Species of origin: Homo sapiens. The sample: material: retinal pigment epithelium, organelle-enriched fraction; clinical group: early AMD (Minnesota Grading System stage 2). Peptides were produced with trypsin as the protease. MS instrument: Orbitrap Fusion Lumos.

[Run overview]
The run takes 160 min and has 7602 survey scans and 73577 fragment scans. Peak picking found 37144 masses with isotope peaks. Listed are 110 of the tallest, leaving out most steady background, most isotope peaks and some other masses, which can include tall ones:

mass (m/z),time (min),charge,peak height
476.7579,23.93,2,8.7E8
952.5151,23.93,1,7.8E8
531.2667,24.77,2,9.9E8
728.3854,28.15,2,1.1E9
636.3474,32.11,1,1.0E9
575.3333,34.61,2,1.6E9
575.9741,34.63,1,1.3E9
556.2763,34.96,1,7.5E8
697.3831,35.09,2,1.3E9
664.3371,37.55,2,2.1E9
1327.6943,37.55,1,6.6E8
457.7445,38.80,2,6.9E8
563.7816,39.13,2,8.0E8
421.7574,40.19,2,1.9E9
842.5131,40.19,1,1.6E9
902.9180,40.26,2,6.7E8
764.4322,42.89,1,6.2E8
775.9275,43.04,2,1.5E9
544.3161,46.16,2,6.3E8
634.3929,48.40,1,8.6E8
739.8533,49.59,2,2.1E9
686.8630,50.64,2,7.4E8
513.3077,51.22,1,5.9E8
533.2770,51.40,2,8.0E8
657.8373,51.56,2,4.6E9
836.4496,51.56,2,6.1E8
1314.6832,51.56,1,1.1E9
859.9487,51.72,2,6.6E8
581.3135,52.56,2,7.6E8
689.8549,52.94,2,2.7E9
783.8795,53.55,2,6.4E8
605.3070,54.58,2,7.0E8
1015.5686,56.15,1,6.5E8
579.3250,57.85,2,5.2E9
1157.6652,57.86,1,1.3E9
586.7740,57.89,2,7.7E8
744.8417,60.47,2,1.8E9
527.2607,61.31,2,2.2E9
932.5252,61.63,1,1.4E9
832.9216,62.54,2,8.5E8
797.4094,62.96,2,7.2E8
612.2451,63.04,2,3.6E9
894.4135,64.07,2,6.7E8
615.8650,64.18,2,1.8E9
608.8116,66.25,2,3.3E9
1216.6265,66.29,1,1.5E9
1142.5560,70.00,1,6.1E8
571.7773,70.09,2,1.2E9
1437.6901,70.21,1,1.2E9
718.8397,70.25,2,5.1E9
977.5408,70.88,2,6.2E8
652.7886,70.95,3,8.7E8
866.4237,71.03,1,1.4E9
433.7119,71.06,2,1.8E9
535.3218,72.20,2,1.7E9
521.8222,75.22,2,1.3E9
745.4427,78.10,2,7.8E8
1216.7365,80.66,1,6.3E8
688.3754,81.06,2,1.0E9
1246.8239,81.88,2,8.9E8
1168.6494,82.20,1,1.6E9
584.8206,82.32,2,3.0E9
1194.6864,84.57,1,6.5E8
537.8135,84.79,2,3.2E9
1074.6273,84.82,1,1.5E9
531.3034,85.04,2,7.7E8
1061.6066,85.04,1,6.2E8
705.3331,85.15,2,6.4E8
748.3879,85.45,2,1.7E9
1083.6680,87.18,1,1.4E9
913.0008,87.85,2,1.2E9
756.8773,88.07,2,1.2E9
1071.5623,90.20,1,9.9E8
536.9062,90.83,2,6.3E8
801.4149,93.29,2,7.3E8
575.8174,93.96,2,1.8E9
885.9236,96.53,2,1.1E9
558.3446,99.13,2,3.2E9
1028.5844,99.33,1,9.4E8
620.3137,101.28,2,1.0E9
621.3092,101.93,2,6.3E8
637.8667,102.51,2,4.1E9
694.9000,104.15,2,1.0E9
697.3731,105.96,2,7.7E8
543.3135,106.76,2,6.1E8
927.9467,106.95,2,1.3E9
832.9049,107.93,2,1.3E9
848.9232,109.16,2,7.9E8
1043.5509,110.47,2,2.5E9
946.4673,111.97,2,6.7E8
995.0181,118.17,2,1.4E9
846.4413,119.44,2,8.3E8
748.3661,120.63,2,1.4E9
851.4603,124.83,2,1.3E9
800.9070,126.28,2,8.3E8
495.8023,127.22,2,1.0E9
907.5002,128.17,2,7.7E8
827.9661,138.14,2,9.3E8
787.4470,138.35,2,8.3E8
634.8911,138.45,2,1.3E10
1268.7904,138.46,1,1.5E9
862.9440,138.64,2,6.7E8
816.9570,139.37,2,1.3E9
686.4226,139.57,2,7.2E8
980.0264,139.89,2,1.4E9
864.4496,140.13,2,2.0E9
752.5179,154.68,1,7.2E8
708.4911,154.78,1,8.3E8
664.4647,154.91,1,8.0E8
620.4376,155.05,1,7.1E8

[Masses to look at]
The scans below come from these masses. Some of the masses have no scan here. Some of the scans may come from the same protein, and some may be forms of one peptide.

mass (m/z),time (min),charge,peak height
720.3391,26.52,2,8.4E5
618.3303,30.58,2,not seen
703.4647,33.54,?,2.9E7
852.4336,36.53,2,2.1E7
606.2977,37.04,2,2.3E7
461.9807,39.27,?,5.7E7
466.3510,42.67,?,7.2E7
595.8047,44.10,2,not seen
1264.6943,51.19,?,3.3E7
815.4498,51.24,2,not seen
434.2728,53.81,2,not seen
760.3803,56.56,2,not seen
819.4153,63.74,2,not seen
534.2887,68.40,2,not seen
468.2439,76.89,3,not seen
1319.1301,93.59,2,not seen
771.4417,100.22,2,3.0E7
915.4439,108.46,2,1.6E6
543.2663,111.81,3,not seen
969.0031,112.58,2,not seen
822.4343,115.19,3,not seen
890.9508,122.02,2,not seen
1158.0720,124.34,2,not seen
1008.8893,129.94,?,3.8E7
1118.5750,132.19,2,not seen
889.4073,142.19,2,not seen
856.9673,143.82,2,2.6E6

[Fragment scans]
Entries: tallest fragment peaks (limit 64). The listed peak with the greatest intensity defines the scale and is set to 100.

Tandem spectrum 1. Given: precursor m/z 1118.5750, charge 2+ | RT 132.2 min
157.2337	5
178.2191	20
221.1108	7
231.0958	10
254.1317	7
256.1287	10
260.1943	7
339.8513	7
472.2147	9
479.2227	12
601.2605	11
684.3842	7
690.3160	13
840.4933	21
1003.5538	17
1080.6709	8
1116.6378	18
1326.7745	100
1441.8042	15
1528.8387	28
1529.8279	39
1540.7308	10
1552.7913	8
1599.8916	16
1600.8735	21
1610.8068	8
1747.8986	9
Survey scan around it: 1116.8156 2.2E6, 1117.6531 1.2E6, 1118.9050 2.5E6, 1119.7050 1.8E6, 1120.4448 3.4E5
Possible identities:
  TATESFASDPILYRPVAVALD (fairly confident, 90%)
Source protein: Pyruvate kinase PKM (PKM, P14618)
Peak labels: internal TE = 231.0958 | b3-H2O = 256.1287 | y7 = 684.3842 | b7-H2O = 690.3160 | y8 = 840.4933 | y9 = 1003.5538 | y10 = 1116.6378 | y12 = 1326.7745 | y13 = 1441.8042 | y14 = 1528.8387 | y15 = 1599.8916

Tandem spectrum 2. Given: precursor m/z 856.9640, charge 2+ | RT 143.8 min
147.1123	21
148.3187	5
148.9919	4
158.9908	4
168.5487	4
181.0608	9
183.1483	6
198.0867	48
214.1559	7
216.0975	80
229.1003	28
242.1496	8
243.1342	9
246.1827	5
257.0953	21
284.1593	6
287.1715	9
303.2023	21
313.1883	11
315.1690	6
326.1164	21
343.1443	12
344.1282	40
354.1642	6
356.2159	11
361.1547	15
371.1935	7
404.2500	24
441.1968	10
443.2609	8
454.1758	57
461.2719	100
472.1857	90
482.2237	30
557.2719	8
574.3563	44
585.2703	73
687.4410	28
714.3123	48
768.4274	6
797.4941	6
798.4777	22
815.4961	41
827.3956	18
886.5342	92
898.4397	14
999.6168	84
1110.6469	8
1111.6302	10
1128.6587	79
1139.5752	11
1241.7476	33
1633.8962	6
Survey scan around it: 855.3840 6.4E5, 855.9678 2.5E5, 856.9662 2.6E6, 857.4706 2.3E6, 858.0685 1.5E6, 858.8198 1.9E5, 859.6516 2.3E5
Possible identities:
  C[+39.9949]ISQLELAQLIGTGVK (leaning, 75%)
Source protein: Brefeldin A-inhibited guanine nucleotide-exchange protein 2 (ARFGEF2, Q9Y6D5) (or a close relative), if the peptide is right
Peak labels: y1 = 147.1123 | internal SQ-H2O = 198.0867 | internal QL-CO = 214.1559 | internal SQ = 216.0975 | a2 = 229.1003 | internal QL = 242.1496 | internal LE = 243.1342 | y2 = 246.1827 | b2 = 257.0953 | y3 = 303.2023 | internal LAQ = 313.1883 | b3-H2O = 326.1164 | b3 = 344.1282 | internal LEL = 356.2159 | internal QLE = 371.1935 | y4 = 404.2500 | y5-H2O = 443.2609 | b4-H2O = 454.1758 | y5 = 461.2719 | b4 = 472.1857 | a5 = 557.2719 | y6 = 574.3563 | b5 = 585.2703 | y7 = 687.4410 | b6 = 714.3123 | y8-H2O = 797.4941 | y8-NH3 = 798.4777 | y8 = 815.4961 | b7 = 827.3956 | y9 = 886.5342 | b8 = 898.4397 | y10 = 999.6168 | y11-H2O = 1110.6469 | y11-NH3 = 1111.6302 | y11 = 1128.6587 | b10 = 1139.5752 | y12 = 1241.7476

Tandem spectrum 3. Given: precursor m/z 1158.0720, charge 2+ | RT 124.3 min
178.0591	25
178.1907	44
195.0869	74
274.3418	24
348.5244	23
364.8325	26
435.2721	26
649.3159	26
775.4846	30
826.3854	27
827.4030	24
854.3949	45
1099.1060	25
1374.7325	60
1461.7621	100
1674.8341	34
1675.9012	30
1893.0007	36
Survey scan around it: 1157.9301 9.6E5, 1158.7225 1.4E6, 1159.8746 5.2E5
Possible identities:
  GHLDSMNVSLNQEDLNLLFR (fairly confident, 90%)
Source protein: Intermembrane lipid transfer protein VPS13C (VPS13C, Q709C8)
Peak labels: b2 = 195.0869 | y3 = 435.2721 | y6 = 775.4846 | a8 = 826.3854 | b8 = 854.3949 | y11 = 1374.7325 | y12 = 1461.7621

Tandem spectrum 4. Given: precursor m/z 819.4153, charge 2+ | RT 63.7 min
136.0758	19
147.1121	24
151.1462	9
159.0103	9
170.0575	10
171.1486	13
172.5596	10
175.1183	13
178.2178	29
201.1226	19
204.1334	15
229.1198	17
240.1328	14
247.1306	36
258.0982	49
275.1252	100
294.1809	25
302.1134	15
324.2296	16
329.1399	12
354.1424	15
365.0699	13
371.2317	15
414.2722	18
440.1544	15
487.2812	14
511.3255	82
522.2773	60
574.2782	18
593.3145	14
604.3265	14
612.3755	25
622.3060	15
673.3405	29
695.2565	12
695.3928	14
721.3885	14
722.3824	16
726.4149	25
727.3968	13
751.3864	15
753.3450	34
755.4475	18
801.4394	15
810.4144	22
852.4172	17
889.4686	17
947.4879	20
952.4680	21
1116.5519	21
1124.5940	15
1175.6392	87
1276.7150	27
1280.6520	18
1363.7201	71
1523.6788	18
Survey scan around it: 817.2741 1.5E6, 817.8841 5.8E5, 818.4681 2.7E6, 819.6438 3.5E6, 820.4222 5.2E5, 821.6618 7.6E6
Possible identities:
  HHSTPLIVC[+57.0215]APMFK (confident, 99%)
Source protein: Translation initiation factor eIF2B subunit beta (EIF2B2, P49770)
Peak labels: y1 = 147.1121 | a2 = 247.1306 | b2 = 275.1252 | y2 = 294.1809 | internal PLI = 324.2296 | y4 = 522.2773 | y5 = 593.3145 | b6 = 673.3405 | y6 = 753.3450 | precursor-H2O(2+) = 810.4144 | y7 = 852.4172 | b10 = 1116.5519 | y10 = 1175.6392 | y12 = 1363.7201

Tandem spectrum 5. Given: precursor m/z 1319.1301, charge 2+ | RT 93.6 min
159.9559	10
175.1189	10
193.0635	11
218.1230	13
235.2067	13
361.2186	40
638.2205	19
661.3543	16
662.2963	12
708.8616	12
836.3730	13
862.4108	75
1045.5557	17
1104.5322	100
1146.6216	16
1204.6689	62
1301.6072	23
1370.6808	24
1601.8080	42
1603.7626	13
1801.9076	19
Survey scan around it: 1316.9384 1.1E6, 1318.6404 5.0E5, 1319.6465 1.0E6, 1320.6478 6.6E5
Possible identities:
  SDFQC[+57.0215]VVGFGGIHSTPSTVLSDQAK (fairly confident, 90%)
Source protein: Kelch-like protein 22 (KLHL22, Q53GT1)
Peak labels: b5 = 638.2205 | y6 = 661.3543 | b7 = 836.3730 | y10 = 1045.5557 | y11 = 1146.6216 | y13 = 1370.6808 | y18 = 1801.9076

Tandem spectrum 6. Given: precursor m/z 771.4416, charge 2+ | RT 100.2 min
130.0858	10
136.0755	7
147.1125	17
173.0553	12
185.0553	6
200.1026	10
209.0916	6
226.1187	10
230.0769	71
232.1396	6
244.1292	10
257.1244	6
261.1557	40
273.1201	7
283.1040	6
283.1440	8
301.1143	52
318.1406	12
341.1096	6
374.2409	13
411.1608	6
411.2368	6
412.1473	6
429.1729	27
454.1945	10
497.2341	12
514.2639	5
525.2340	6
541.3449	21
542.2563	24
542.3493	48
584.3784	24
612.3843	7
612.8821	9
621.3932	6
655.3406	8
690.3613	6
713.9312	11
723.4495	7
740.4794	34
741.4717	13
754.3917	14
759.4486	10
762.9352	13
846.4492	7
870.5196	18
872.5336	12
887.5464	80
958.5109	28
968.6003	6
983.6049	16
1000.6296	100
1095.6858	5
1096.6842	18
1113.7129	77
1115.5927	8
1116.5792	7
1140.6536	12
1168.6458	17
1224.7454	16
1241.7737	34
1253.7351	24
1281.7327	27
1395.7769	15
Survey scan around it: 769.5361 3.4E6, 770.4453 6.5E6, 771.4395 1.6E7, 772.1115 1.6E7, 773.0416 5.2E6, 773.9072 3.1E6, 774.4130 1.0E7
Possible identities:
  DGGAQLLFRPLLNK (confident, 99%)
Source protein: Anoctamin-10 (ANO10, Q9NW15)
Peak labels: y1-NH3 = 130.0858 | y1 = 147.1125 | b2 = 173.0553 | internal AQ = 200.1026 | b3 = 230.0769 | y2-NH3 = 244.1292 | internal GAQ = 257.1244 | y2 = 261.1557 | a4 = 273.1201 | b4-H2O = 283.1040 | b4 = 301.1143 | y3 = 374.2409 | b5-H2O = 411.1608 | b5-NH3 = 412.1473 | b5 = 429.1729 | a6 = 514.2639 | b6-NH3 = 525.2340 | b6 = 542.2563 | y5 = 584.3784 | y10-NH3(2+) = 612.8821 | y10(2+) = 621.3932 | b7 = 655.3406 | y13(2+) = 713.9312 | y6-NH3 = 723.4495 | y6 = 740.4794 | precursor-NH3(2+) = 762.9352 | y7-NH3 = 870.5196 | y7 = 887.5464 | b9 = 958.5109 | y8-NH3 = 983.6049 | y8 = 1000.6296 | y9-NH3 = 1096.6842 | y9 = 1113.7129 | a11 = 1140.6536 | b11 = 1168.6458 | y10-NH3 = 1224.7454 | y10 = 1241.7737 | a12 = 1253.7351 | b12 = 1281.7327 | b13 = 1395.7769

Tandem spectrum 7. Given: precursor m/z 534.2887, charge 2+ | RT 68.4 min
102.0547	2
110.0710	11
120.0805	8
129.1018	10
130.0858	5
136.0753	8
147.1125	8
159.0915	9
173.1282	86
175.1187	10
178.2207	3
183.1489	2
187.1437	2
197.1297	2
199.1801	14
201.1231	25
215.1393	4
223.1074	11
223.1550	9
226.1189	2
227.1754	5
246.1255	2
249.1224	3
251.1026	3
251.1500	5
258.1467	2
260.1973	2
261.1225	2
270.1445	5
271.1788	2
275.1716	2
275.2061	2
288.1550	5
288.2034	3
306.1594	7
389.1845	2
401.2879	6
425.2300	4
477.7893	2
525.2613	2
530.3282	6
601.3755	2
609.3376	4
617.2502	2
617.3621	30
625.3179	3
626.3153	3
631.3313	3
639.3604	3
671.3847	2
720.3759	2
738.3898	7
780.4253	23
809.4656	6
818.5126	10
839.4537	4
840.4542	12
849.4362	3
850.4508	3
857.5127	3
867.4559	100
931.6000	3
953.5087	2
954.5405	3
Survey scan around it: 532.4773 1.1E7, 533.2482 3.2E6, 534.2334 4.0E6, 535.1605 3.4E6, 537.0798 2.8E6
Possible identities:
  SLSYSEILR (confident, 99%)
Source protein: Engulfment and cell motility protein 2 (ELMO2, Q96JJ3)
Peak labels: Imm-E = 102.0547 | Imm-Y = 136.0753 | a2 = 173.1282 | y1 = 175.1187 | internal IL-CO = 199.1801 | b2 = 201.1231 | internal SY-CO = 223.1074 | internal IL = 227.1754 | internal SY = 251.1026 | b3-H2O = 270.1445 | y2-NH3 = 271.1788 | b3 = 288.1550 | y2 = 288.2034 | y3 = 401.2879 | y7-H2O(2+) = 425.2300 | y4 = 530.3282 | y5 = 617.3621 | y6 = 780.4253 | y7 = 867.4559
Apparently also in the isolation window: HILQFVAIK (2+, m/z 534.83): y1 = 147.1125 | b2 = 251.1500 | y2 = 260.1973 | b5 = 639.3604 | b7 = 809.4656 | y7 = 818.5126 | y8 = 931.6000

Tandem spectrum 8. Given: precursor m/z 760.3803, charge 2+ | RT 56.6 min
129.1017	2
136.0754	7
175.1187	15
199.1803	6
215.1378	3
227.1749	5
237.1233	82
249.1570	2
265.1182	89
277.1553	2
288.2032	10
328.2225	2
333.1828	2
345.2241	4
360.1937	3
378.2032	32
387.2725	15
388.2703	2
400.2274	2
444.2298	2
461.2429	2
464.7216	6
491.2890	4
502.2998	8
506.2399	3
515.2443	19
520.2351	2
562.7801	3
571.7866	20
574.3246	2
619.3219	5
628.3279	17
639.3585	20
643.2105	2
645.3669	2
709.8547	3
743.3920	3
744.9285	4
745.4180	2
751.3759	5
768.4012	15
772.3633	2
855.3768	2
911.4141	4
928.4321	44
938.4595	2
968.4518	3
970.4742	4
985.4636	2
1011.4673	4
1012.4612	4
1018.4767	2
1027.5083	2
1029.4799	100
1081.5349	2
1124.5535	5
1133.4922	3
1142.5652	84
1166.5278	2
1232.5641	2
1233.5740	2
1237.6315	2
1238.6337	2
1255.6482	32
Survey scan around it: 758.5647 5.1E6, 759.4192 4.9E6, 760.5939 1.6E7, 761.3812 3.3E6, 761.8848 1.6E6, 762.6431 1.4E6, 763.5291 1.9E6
Possible identities:
  TYILTC[+57.0215]EHDVLR (confident, 99%)
Source protein: Neutral cholesterol ester hydrolase 1 (NCEH1, Q6PIU2)
Peak labels: Imm-Y = 136.0754 | y1 = 175.1187 | internal IL-CO = 199.1803 | internal LT = 215.1378 | internal IL = 227.1749 | a2 = 237.1233 | b2 = 265.1182 | internal YI = 277.1553 | y2 = 288.2032 | internal ILT = 328.2225 | b3-H2O = 360.1937 | b3 = 378.2032 | y3 = 387.2725 | y7(2+) = 464.7216 | b4 = 491.2890 | y4 = 502.2998 | y8-H2O(2+) = 506.2399 | y8(2+) = 515.2443 | y9-H2O(2+) = 562.7801 | y9(2+) = 571.7866 | b5-H2O = 574.3246 | y10-H2O(2+) = 619.3219 | y10(2+) = 628.3279 | y5 = 639.3585 | y11(2+) = 709.8547 | precursor-H2O(2+) = 751.3759 | y6 = 768.4012 | y7-NH3 = 911.4141 | y7 = 928.4321 | y8-H2O = 1011.4673 | y8-NH3 = 1012.4612 | b8 = 1018.4767 | y8 = 1029.4799 | y9-H2O = 1124.5535 | b9 = 1133.4922 | y9 = 1142.5652 | b10 = 1232.5641 | b10 13C = 1233.5740 | y10-H2O = 1237.6315 | y10-H2O 13C = 1238.6337 | y10 = 1255.6482

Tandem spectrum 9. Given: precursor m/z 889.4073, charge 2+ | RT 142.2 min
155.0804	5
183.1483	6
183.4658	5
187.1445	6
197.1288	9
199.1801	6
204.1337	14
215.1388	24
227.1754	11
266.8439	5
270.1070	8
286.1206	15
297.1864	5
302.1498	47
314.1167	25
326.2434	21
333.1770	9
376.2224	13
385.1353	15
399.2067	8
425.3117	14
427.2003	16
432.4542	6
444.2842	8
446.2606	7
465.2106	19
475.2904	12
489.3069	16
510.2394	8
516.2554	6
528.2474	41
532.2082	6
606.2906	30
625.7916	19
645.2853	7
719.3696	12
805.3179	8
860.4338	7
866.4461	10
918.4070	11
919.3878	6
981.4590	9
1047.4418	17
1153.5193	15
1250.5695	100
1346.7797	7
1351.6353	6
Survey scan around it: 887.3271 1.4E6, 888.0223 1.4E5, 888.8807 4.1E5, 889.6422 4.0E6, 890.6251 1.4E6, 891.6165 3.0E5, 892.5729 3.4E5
Possible identities:
  C[+39.9949]GILTPGDDFLC[+57.0215]LEGK (leaning, 70%)
Source protein: Plasma membrane calcium-transporting ATPase 4 (ATP2B4, P23634), if the peptide is right
Peak labels: internal PG = 155.0804 | internal LT-CO = 187.1445 | internal LT-H2O = 197.1288 | internal IL-CO = 199.1801 | y2 = 204.1337 | internal LT = 215.1388 | internal IL = 227.1754 | internal PGD = 270.1070 | a3 = 286.1206 | b3 = 314.1167 | y3 = 333.1770 | internal PGDD = 385.1353 | a4 = 399.2067 | b4 = 427.2003 | y4 = 446.2606 | b5-H2O = 510.2394 | b5 = 528.2474 | y5 = 606.2906 | y11(2+) = 625.7916 | internal PGDDFL = 645.2853 | y6 = 719.3696 | y7 = 866.4461 | y10 = 1153.5193 | y11 = 1250.5695

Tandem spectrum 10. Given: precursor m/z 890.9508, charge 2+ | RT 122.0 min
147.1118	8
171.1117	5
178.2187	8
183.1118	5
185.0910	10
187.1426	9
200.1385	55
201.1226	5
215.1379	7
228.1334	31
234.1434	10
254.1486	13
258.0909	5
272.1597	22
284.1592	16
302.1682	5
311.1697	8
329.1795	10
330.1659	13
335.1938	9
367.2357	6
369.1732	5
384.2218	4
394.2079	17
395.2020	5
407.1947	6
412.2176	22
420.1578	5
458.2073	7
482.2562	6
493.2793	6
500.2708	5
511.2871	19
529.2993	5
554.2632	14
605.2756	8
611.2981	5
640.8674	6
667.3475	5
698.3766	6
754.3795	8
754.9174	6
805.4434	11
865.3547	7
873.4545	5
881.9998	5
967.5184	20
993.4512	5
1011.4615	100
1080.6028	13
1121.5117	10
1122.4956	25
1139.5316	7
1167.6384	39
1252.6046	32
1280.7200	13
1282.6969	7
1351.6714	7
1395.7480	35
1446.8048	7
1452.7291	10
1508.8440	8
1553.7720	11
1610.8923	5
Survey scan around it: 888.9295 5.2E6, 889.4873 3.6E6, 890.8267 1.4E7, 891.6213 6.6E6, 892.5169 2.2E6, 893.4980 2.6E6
Possible identities:
  NITTVLQPC[+57.0215]SLFMEK (confident, 99%)
Source protein: Intermembrane lipid transfer protein VPS13C (VPS13C, Q709C8)
Peak labels: y1 = 147.1118 | internal TV-H2O = 183.1118 | internal IT-CO = 187.1426 | a2 = 200.1385 | internal TV = 201.1226 | internal IT = 215.1379 | b2 = 228.1334 | internal PC[+57.0215] = 258.0909 | internal TTV-H2O = 284.1592 | internal TTV = 302.1682 | b3-H2O = 311.1697 | b3 = 329.1795 | y3 = 407.1947 | b4-H2O = 412.2176 | internal PC[+57.0215]SL = 458.2073 | b5-H2O = 511.2871 | b5 = 529.2993 | y4 = 554.2632 | internal PC[+57.0215]SLF = 605.2756 | y5 = 667.3475 | y6 = 754.3795 | y8-H2O = 993.4512 | y8 = 1011.4615 | y9-H2O = 1121.5117 | y9-NH3 = 1122.4956 | y9 = 1139.5316 | y10 = 1252.6046 | y11 = 1351.6714 | y12 = 1452.7291 | y13 = 1553.7720

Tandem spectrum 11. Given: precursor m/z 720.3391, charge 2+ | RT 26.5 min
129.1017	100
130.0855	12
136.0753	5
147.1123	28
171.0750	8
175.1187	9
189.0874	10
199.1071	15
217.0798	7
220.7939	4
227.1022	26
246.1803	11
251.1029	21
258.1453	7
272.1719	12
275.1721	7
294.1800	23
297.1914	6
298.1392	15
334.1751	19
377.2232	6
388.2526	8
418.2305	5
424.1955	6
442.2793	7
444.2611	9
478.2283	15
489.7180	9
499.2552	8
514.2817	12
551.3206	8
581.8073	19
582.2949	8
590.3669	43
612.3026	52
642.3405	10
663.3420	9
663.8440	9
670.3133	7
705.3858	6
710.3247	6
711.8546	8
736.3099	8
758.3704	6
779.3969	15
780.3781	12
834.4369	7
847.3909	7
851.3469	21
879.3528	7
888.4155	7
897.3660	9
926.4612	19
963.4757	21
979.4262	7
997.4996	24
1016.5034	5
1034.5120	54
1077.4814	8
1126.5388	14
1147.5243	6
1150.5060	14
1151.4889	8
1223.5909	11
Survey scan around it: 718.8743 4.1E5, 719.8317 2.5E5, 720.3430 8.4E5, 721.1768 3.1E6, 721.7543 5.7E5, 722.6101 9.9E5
Possible identities:
  TDPEAFHQHMVK (confident, 99%)
Source protein: NBAS subunit of NRZ tethering complex (NBAS, A2RRP1)
Peak labels: y1-H2O = 129.1017 | y1-NH3 = 130.0855 | y1 = 147.1123 | a2 = 189.0874 | b2 = 217.0798 | y2 = 246.1803 | internal PEA = 298.1392 | y3 = 377.2232 | y8(2+) = 499.2552 | y4 = 514.2817 | y10(2+) = 612.3026 | y5 = 642.3405 | internal PEAFHQ = 710.3247 | y6 = 779.3969 | y7 = 926.4612 | y8 = 997.4996 | y9 = 1126.5388 | y10 = 1223.5909
Apparently also in the isolation window: DYKAEEDPAKFK (2+, m/z 720.85): y2 = 294.1800 | b4 = 478.2283 | y5 = 590.3669 | y6 = 705.3858 | b6 = 736.3099 | y7 = 834.4369 | y8 = 963.4757 | y9 = 1034.5120 | b10 = 1147.5243

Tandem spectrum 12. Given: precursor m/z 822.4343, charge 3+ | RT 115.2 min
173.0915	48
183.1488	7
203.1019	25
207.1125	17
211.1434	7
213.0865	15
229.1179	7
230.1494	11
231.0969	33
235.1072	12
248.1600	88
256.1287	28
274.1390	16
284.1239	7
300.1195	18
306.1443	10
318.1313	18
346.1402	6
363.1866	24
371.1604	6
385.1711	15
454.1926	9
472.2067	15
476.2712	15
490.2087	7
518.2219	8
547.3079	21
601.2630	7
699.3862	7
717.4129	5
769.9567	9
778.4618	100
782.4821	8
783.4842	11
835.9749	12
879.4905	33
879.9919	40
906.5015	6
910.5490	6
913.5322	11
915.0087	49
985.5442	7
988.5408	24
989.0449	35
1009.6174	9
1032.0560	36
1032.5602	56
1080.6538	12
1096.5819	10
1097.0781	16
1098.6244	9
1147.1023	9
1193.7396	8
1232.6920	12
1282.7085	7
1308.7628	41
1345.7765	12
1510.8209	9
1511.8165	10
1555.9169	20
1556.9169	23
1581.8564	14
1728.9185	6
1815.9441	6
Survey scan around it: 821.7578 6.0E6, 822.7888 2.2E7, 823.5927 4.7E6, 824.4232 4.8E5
Against scan 1, the neutral mass is about 229.15 Da heavier. Moved by the same mass: scan 1's y7 to 913.5322 (y9 here), y9 to 1232.6920 (y11 here), y10 to 1345.7765 (y12 here), y12 to 1555.9169 (y14 here).
Possible identities:
  TATESFASDPILYRPVAVALDTK (confident, 99%)
Source protein: Pyruvate kinase PKM (PKM, P14618)
Peak labels: b2 = 173.0915 | internal PI-CO = 183.1488 | internal TE-CO = 203.1019 | internal SF-CO = 207.1125 | internal PI = 211.1434 | internal DP = 213.0865 | internal LD = 229.1179 | y2-H2O = 230.1494 | internal TE = 231.0969 | internal SF = 235.1072 | y2 = 248.1600 | b3-H2O = 256.1287 | b3 = 274.1390 | internal SDP = 300.1195 | internal SFA = 306.1443 | internal TES = 318.1313 | y3 = 363.1866 | b4-H2O = 385.1711 | b5-H2O = 472.2067 | y4 = 476.2712 | b5 = 490.2087 | y5 = 547.3079 | y7 = 717.4129 | y14(2+) = 778.4618 | y15(2+) = 835.9749 | y16(2+) = 879.4905 | y16(2+) 13C = 879.9919 | y17-NH3(2+) = 906.5015 | y9 = 913.5322 | y17(2+) = 915.0087 | y18(2+) = 988.5408 | y18(2+) 13C = 989.0449 | y19(2+) = 1032.0560 | y19(2+) 13C = 1032.5602 | y20(2+) = 1096.5819 | y20(2+) 13C = 1097.0781 | y21(2+) = 1147.1023 | y11 = 1232.6920 | y12 = 1345.7765 | y14 = 1555.9169 | y14 13C = 1556.9169

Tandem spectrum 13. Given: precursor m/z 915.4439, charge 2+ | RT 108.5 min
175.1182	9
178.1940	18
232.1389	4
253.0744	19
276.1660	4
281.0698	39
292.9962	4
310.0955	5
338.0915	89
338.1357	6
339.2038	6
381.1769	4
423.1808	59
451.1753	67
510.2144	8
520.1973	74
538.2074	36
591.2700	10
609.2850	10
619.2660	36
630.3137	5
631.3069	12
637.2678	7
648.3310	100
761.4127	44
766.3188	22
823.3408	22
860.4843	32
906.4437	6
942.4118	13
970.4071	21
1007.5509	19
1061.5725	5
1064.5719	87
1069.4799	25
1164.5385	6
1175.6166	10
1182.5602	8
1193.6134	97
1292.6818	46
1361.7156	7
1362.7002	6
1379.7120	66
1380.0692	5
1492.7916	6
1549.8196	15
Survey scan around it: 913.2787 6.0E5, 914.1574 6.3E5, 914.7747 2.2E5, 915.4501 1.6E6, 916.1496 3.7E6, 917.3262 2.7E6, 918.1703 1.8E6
Possible identities:
  C[+39.9949]HGLSVEGFVLPSSTTR (leaning, 75%)
Source protein: Phosphorylase b kinase regulatory subunit alpha, skeletal muscle isoform (PHKA1, P46020), if the peptide is right
Peak labels: y1 = 175.1182 | a2 = 253.0744 | y2 = 276.1660 | b2 = 281.0698 | a3 = 310.0955 | b3 = 338.0915 | a4 = 423.1808 | b4 = 451.1753 | a5 = 510.2144 | b5-H2O = 520.1973 | b5 = 538.2074 | b6-H2O = 619.2660 | y6-H2O = 630.3137 | y6-NH3 = 631.3069 | y6 = 648.3310 | y7 = 761.4127 | b7 = 766.3188 | b8 = 823.3408 | y8 = 860.4843 | precursor-H2O(2+) = 906.4437 | a9 = 942.4118 | b9 = 970.4071 | y9 = 1007.5509 | y10 = 1064.5719 | b10 = 1069.4799 | b11-H2O = 1164.5385 | b11 = 1182.5602 | y11 = 1193.6134 | y12 = 1292.6818 | y13-H2O = 1361.7156 | y13-NH3 = 1362.7002 | y13 = 1379.7120 | y14 = 1492.7916 | y15 = 1549.8196

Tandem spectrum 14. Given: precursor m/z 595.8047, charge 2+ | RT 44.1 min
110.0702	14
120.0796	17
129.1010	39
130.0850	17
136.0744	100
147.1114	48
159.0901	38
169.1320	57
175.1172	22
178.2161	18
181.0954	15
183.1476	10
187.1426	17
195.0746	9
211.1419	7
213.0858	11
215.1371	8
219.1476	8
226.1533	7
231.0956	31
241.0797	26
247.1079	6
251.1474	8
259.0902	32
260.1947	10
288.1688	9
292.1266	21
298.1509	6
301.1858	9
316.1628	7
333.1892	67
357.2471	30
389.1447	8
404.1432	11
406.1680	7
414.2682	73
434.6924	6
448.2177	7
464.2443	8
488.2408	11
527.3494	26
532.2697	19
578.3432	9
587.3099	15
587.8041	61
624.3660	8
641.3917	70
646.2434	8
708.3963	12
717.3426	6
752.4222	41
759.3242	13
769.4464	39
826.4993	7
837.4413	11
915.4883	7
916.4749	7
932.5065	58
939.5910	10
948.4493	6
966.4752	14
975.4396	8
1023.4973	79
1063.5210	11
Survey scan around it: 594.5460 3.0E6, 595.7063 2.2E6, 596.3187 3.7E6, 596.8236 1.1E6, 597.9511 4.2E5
Possible identities:
  EEYQNLGPIK (confident, 99%)
Source protein: Na(+)/dicarboxylate cotransporter 3 (SLC13A3, Q8WWT9)
Peak labels: y1-H2O = 129.1010 | y1-NH3 = 130.0850 | Imm-Y = 136.0744 | y1 = 147.1114 | internal PI-CO = 183.1476 | internal PI = 211.1419 | a2 = 231.0956 | b2-H2O = 241.0797 | b2 = 259.0902 | y2 = 260.1947 | internal YQ = 292.1266 | y3 = 357.2471 | b3-H2O = 404.1432 | internal YQN = 406.1680 | y4 = 414.2682 | y5 = 527.3494 | y6-NH3 = 624.3660 | y6 = 641.3917 | b5-H2O = 646.2434 | y7-NH3 = 752.4222 | b6-H2O = 759.3242 | y7 = 769.4464 | y8-NH3 = 915.4883 | y8 = 932.5065

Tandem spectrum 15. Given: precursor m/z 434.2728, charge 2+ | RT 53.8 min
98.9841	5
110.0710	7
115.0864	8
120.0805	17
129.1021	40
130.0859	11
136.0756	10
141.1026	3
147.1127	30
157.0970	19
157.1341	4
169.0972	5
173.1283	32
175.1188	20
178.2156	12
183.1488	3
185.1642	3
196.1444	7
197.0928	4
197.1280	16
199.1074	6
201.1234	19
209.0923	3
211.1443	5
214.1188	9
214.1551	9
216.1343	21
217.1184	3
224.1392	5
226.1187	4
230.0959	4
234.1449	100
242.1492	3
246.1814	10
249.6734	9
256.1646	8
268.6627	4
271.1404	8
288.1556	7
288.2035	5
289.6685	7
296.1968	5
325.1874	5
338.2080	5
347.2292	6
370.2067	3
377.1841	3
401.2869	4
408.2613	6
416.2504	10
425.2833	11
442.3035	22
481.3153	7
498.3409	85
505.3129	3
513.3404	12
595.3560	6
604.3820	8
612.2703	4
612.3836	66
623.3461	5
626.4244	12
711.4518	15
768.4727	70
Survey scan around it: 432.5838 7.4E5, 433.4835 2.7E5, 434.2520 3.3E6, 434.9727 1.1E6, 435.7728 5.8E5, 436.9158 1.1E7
Possible identities:
  VGVNPLLR (confident, 99%)
Source protein: Cyclic nucleotide-gated channel beta-1 (CNGB1, Q14028)
Peak labels: a2 = 129.1021 | b2 = 157.0970 | y1 = 175.1188 | internal PL-CO = 183.1488 | internal PL = 211.1443 | internal VN = 214.1188 | y4(2+) = 249.6734 | b3 = 256.1646 | internal GVN = 271.1404 | y2 = 288.2035 | internal NPL = 325.1874 | b4 = 370.2067 | y3 = 401.2869 | y4-NH3 = 481.3153 | y4 = 498.3409 | y5-NH3 = 595.3560 | y5 = 612.3836 | y6 = 711.4518 | y7 = 768.4727

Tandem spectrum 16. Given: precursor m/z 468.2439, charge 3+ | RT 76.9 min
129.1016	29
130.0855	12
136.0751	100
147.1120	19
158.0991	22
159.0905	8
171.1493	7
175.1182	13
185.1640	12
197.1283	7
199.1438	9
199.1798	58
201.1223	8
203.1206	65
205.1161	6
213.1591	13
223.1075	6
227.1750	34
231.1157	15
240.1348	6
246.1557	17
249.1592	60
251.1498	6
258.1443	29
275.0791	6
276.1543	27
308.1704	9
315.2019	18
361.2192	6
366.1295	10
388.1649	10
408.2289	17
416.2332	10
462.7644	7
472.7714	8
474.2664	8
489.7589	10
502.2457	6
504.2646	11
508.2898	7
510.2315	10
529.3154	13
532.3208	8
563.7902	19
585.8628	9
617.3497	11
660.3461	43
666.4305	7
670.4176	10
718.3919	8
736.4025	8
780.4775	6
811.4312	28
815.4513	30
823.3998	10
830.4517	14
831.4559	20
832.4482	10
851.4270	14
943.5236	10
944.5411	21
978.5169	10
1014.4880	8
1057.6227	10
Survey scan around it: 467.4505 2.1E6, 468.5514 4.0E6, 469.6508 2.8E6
Possible identities:
  LYSDIGHLLDEK (confident, 99%)
Source protein: Sestrin-3 (SESN3, P58005)
Peak labels: y1-H2O = 129.1016 | y1-NH3 = 130.0855 | Imm-Y = 136.0751 | y1 = 147.1120 | a2 = 249.1592 | y2-H2O = 258.1443 | y2 = 276.1543 | internal IGH = 308.1704 | internal YSD = 366.1295 | y8(2+) = 462.7644 | y4 = 504.2646 | y10(2+) = 563.7902 | y5 = 617.3497 | y6-H2O = 736.4025 | y7 = 811.4312

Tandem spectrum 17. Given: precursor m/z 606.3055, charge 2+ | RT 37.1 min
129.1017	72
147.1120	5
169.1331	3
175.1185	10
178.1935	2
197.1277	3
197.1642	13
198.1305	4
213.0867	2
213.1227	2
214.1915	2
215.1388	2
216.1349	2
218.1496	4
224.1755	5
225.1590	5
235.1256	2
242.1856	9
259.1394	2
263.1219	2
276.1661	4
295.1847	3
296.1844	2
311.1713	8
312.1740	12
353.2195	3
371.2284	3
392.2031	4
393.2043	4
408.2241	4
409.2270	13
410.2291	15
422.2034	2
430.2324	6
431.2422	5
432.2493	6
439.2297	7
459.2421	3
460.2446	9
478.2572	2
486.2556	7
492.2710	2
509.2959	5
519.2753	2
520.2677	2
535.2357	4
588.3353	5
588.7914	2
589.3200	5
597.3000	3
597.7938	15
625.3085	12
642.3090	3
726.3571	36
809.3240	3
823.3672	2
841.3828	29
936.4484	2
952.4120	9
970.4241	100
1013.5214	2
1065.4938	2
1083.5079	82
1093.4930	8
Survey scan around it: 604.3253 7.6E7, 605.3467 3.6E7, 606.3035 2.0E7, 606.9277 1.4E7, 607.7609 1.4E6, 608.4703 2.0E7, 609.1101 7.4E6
Possible identities:
  KLEDTWYTR (confident, 99%)
Source protein: Anoctamin-10 (ANO10, Q9NW15)
Peak labels: y1 = 175.1185 | a2 = 214.1915 | b2-H2O = 224.1755 | b2-NH3 = 225.1590 | b2 = 242.1856 | y2-NH3 = 259.1394 | y2 = 276.1661 | b3-H2O = 353.2195 | b3 = 371.2284 | y3-NH3 = 422.2034 | y3 = 439.2297 | b4 = 486.2556 | precursor-H2O(2+) = 597.3000 | precursor-NH3(2+) = 597.7938 | y4 = 625.3085 | y5 = 726.3571 | y6-H2O = 823.3672 | y6 = 841.3828 | b7 = 936.4484 | y7-H2O = 952.4120 | y7 = 970.4241 | y8-H2O = 1065.4938 | y8 = 1083.5079

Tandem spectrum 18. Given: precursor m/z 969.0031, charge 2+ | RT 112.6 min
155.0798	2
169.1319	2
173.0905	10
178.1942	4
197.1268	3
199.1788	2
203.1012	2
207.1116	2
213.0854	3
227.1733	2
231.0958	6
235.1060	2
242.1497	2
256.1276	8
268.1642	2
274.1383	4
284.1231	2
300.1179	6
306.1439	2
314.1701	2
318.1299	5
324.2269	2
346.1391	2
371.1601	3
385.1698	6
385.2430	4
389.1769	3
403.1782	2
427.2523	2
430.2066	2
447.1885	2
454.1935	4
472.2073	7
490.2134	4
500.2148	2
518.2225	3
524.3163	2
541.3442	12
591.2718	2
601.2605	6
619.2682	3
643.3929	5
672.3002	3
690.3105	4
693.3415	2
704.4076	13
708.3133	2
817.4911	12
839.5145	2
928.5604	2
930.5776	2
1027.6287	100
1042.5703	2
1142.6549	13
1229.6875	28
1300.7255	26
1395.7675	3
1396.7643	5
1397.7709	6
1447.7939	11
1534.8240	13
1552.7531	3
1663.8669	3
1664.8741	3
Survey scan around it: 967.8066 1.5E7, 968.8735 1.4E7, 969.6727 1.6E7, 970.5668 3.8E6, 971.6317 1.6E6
Compared with scan 1, this peptide measures about 299.14 Da lighter. Shifted by that mass: that scan's y7 to 385.2430 (y4 here), y8 to 541.3442 (y5 here), y9 to 704.4076 (y6 here), y10 to 817.4911 (y7 here), y12 to 1027.6287 (y9 here).
Possible identities:
  TATESFASDPILYRPVAV (confident, 99%)
Source protein: Pyruvate kinase PKM (PKM, P14618)
Peak labels: b2-H2O = 155.0798 | internal PV-CO = 169.1319 | b2 = 173.0905 | internal PV = 197.1268 | internal IL-CO = 199.1788 | internal TE-CO = 203.1012 | internal SF-CO = 207.1116 | internal DP = 213.0854 | internal IL = 227.1733 | internal TE = 231.0958 | internal SF = 235.1060 | b3-H2O = 256.1276 | internal PVA = 268.1642 | b3 = 274.1383 | internal SDP = 300.1179 | internal SFA = 306.1439 | internal TES = 318.1299 | internal PIL = 324.2269 | b4-H2O = 385.1698 | y4 = 385.2430 | b4 = 403.1782 | b5-H2O = 472.2073 | b5 = 490.2134 | y5-NH3 = 524.3163 | y5 = 541.3442 | b6-H2O = 619.2682 | internal PILYR = 643.3929 | b7-H2O = 690.3105 | y6 = 704.4076 | b7 = 708.3133 | y7 = 817.4911 | y8 = 930.5776 | y9 = 1027.6287 | y10 = 1142.6549 | y11 = 1229.6875 | y12 = 1300.7255 | y13 = 1447.7939 | y14 = 1534.8240 | b14 = 1552.7531 | y15 = 1663.8669 | y15 13C = 1664.8741

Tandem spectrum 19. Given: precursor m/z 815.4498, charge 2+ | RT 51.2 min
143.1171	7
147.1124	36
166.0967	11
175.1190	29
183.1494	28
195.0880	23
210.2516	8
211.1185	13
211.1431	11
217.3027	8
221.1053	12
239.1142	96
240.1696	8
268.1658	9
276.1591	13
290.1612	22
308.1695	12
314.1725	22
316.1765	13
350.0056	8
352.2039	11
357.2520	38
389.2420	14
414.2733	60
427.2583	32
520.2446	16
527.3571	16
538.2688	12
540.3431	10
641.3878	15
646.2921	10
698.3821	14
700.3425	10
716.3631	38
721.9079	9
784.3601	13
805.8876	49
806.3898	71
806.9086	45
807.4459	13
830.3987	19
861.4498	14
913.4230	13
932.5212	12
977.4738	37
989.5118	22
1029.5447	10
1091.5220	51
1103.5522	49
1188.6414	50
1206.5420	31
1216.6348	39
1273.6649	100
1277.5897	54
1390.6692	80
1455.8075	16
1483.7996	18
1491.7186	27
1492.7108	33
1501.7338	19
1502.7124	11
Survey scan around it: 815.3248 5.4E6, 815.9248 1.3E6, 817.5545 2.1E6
Compared with scan 14, this peptide measures about 439.29 Da heavier. Shared peaks include that scan's y1, y3, y4, y5 and y8. Shifted by that mass: that scan's b2 to 698.3821 (b6 here).
Possible identities:
  AVIREEYQNLGPIK (confident, 99%)
Source protein: Na(+)/dicarboxylate cotransporter 3 (SLC13A3, Q8WWT9)
Peak labels: a2 = 143.1171 | y1 = 147.1124 | internal LGP = 268.1658 | y3 = 357.2520 | y4 = 414.2733 | y5 = 527.3571 | b6 = 698.3821 | b7 = 861.4498 | y8 = 932.5212 | b8 = 989.5118 | b9 = 1103.5522 | a10 = 1188.6414 | b10 = 1216.6348 | b11 = 1273.6649 | a13 = 1455.8075 | b13 = 1483.7996

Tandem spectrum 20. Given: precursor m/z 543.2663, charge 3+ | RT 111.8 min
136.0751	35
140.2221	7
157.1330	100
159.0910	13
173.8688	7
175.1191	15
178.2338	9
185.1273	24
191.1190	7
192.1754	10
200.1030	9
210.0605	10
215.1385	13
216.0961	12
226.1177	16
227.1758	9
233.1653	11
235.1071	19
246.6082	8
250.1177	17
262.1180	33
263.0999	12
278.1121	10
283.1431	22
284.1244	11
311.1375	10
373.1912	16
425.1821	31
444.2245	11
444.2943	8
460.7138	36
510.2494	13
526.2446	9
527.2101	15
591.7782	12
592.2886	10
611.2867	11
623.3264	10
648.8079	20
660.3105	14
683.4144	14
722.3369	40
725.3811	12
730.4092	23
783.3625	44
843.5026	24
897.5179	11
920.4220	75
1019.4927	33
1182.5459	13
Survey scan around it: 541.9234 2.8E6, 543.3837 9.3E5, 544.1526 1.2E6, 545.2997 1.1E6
Possible identities:
  ALFNYVHC[+57.0215]MFGIR (confident, 99%)
Source protein: Sestrin-3 (SESN3, P58005)
Peak labels: Imm-Y = 136.0751 | a2 = 157.1330 | y1 = 175.1191 | b2 = 185.1273 | internal NY-CO = 250.1177 | internal FN = 262.1180 | internal NY = 278.1121 | internal FNY = 425.1821 | y7(2+) = 460.7138 | y8(2+) = 510.2494 | y9(2+) = 591.7782 | y5 = 623.3264 | y10(2+) = 648.8079 | y11(2+) = 722.3369 | y6 = 783.3625 | y7 = 920.4220 | y8 = 1019.4927 | y9 = 1182.5459

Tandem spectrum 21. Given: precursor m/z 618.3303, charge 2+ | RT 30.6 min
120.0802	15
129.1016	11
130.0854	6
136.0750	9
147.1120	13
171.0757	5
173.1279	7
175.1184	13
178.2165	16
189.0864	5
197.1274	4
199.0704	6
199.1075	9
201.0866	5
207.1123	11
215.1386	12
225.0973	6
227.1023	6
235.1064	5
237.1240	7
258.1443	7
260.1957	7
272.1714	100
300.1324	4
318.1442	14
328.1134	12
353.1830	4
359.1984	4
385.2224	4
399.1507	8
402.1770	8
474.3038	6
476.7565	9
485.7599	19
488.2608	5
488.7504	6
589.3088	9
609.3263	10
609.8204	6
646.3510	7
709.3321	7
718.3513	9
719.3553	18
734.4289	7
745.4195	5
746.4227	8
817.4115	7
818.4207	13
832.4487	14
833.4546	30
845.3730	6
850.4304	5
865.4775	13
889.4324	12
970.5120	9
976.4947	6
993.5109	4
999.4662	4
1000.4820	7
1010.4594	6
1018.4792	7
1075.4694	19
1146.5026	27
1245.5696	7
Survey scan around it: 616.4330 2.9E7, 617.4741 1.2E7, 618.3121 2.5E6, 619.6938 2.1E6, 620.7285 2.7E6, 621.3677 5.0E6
Possible identities:
  ELQMHSHLLK (confident, 99%)
Source protein: 2-oxoadipate dehydrogenase complex component E1 (DHTKD1, Q96HY7)
Peak labels: y1-H2O = 129.1016 | y1-NH3 = 130.0854 | y1 = 147.1120 | a2 = 215.1386 | y2 = 260.1957 | b3-H2O = 353.1830 | y8-H2O(2+) = 488.2608 | y8-NH3(2+) = 488.7504 | precursor-H2O(2+) = 609.3263 | precursor-NH3(2+) = 609.8204 | y6 = 734.4289 | b7-H2O = 845.3730 | y7 = 865.4775 | y8-NH3 = 976.4947

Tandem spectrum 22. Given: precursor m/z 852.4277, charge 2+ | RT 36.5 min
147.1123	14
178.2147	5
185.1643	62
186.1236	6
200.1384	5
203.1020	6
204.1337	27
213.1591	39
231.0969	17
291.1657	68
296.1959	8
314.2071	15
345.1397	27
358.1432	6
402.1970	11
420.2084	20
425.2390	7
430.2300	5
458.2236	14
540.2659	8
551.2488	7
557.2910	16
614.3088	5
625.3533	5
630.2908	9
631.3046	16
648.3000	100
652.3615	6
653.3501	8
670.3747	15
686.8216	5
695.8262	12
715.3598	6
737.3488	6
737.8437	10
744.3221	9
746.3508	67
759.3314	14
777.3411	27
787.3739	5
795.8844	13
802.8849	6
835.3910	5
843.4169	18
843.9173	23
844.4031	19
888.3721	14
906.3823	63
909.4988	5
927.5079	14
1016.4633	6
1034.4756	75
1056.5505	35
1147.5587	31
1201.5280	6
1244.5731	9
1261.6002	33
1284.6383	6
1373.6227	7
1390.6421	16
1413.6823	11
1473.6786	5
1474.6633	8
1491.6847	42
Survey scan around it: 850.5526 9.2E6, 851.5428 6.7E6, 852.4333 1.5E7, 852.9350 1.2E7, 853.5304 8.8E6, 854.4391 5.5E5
Possible identities:
  LVTENLKEEPMESGK (confident, 99%)
Source protein: Anoctamin-10 (ANO10, Q9NW15)
Peak labels: y1 = 147.1123 | a2 = 185.1643 | y2-H2O = 186.1236 | internal TE-CO = 203.1020 | y2 = 204.1337 | b2 = 213.1591 | internal TE = 231.0969 | y3 = 291.1657 | b3-H2O = 296.1959 | b3 = 314.2071 | internal TEN = 345.1397 | internal EPM = 358.1432 | y4-H2O = 402.1970 | y4 = 420.2084 | b4-H2O = 425.2390 | internal TENL = 458.2236 | b5-NH3 = 540.2659 | y5 = 551.2488 | b5 = 557.2910 | y6-H2O = 630.2908 | y11(2+) = 631.3046 | y6 = 648.3000 | b6-H2O = 652.3615 | b6-NH3 = 653.3501 | b6 = 670.3747 | y12-H2O(2+) = 686.8216 | y12(2+) = 695.8262 | y13-H2O(2+) = 737.3488 | y13-NH3(2+) = 737.8437 | y13(2+) = 746.3508 | y7-H2O = 759.3314 | y7 = 777.3411 | y14-NH3(2+) = 787.3739 | y14(2+) = 795.8844 | precursor-H2O(2+) = 843.4169 | precursor-NH3(2+) = 843.9173 | y8-H2O = 888.3721 | y8 = 906.3823 | b8-H2O = 909.4988 | b8 = 927.5079 | y9-H2O = 1016.4633 | y9 = 1034.4756 | b9 = 1056.5505 | y10 = 1147.5587 | y11-NH3 = 1244.5731 | y11 = 1261.6002 | b11 = 1284.6383 | y12-NH3 = 1373.6227 | y12 = 1390.6421 | b12 = 1413.6823 | y13-H2O = 1473.6786 | y13-NH3 = 1474.6633 | y13 = 1491.6847

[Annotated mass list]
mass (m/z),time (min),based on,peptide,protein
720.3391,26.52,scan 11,TDPEAFHQHMVK,NBAS
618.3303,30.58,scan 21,ELQMHSHLLK,DHTKD1
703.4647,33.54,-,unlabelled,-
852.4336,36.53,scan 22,LVTENLKEEPMESGK,ANO10
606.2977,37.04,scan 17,KLEDTWYTR,ANO10
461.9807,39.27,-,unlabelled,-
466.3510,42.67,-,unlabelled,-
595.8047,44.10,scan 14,EEYQNLGPIK,SLC13A3
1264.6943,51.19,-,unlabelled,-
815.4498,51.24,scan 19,AVIREEYQNLGPIK,SLC13A3
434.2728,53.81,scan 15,VGVNPLLR,CNGB1
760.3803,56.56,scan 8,TYILTC[+57.0215]EHDVLR,NCEH1
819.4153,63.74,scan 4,HHSTPLIVC[+57.0215]APMFK,EIF2B2
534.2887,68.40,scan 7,SLSYSEILR,ELMO2
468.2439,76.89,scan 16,LYSDIGHLLDEK,SESN3
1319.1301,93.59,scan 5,SDFQC[+57.0215]VVGFGGIHSTPSTVLSDQAK,KLHL22
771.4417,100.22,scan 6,DGGAQLLFRPLLNK,ANO10
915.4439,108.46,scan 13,C[+39.9949]HGLSVEGFVLPSSTTR (uncertain),"PHKA1, if the peptide is right"
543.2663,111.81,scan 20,ALFNYVHC[+57.0215]MFGIR,SESN3
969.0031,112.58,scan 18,TATESFASDPILYRPVAV,PKM
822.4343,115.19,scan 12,TATESFASDPILYRPVAVALDTK,PKM
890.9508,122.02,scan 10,NITTVLQPC[+57.0215]SLFMEK,VPS13C
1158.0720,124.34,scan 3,GHLDSMNVSLNQEDLNLLFR,VPS13C
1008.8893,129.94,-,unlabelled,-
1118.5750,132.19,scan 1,TATESFASDPILYRPVAVALD,PKM
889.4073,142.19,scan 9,C[+39.9949]GILTPGDDFLC[+57.0215]LEGK (uncertain),"ATP2B4, if the peptide is right"
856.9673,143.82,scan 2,C[+39.9949]ISQLELAQLIGTGVK (uncertain),"ARFGEF2 (or a close relative), if the peptide is right"

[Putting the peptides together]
- Scans 1, 12 and 18: 3 peptides of Pyruvate kinase PKM (PKM, P14618). These scans cover residues 93-115 of its 531 residues.
- Scans 3 and 10: 2 peptides of Intermembrane lipid transfer protein VPS13C (VPS13C, Q709C8). These scans cover residues 1346-1365 and 2169-2183 of its 3753 residues.
- Scans 6, 17 and 22: 3 peptides of Anoctamin-10 (ANO10, Q9NW15). These scans cover residues 45-58, 181-189 and 642-656 of its 660 residues.
- Scans 14 and 19: 2 peptides of Na(+)/dicarboxylate cotransporter 3 (SLC13A3, Q8WWT9). These scans cover residues 326-339 of its 602 residues.
- Scans 16 and 20: 2 peptides of Sestrin-3 (SESN3, P58005). These scans cover residues 367-378 and 404-416 of its 492 residues.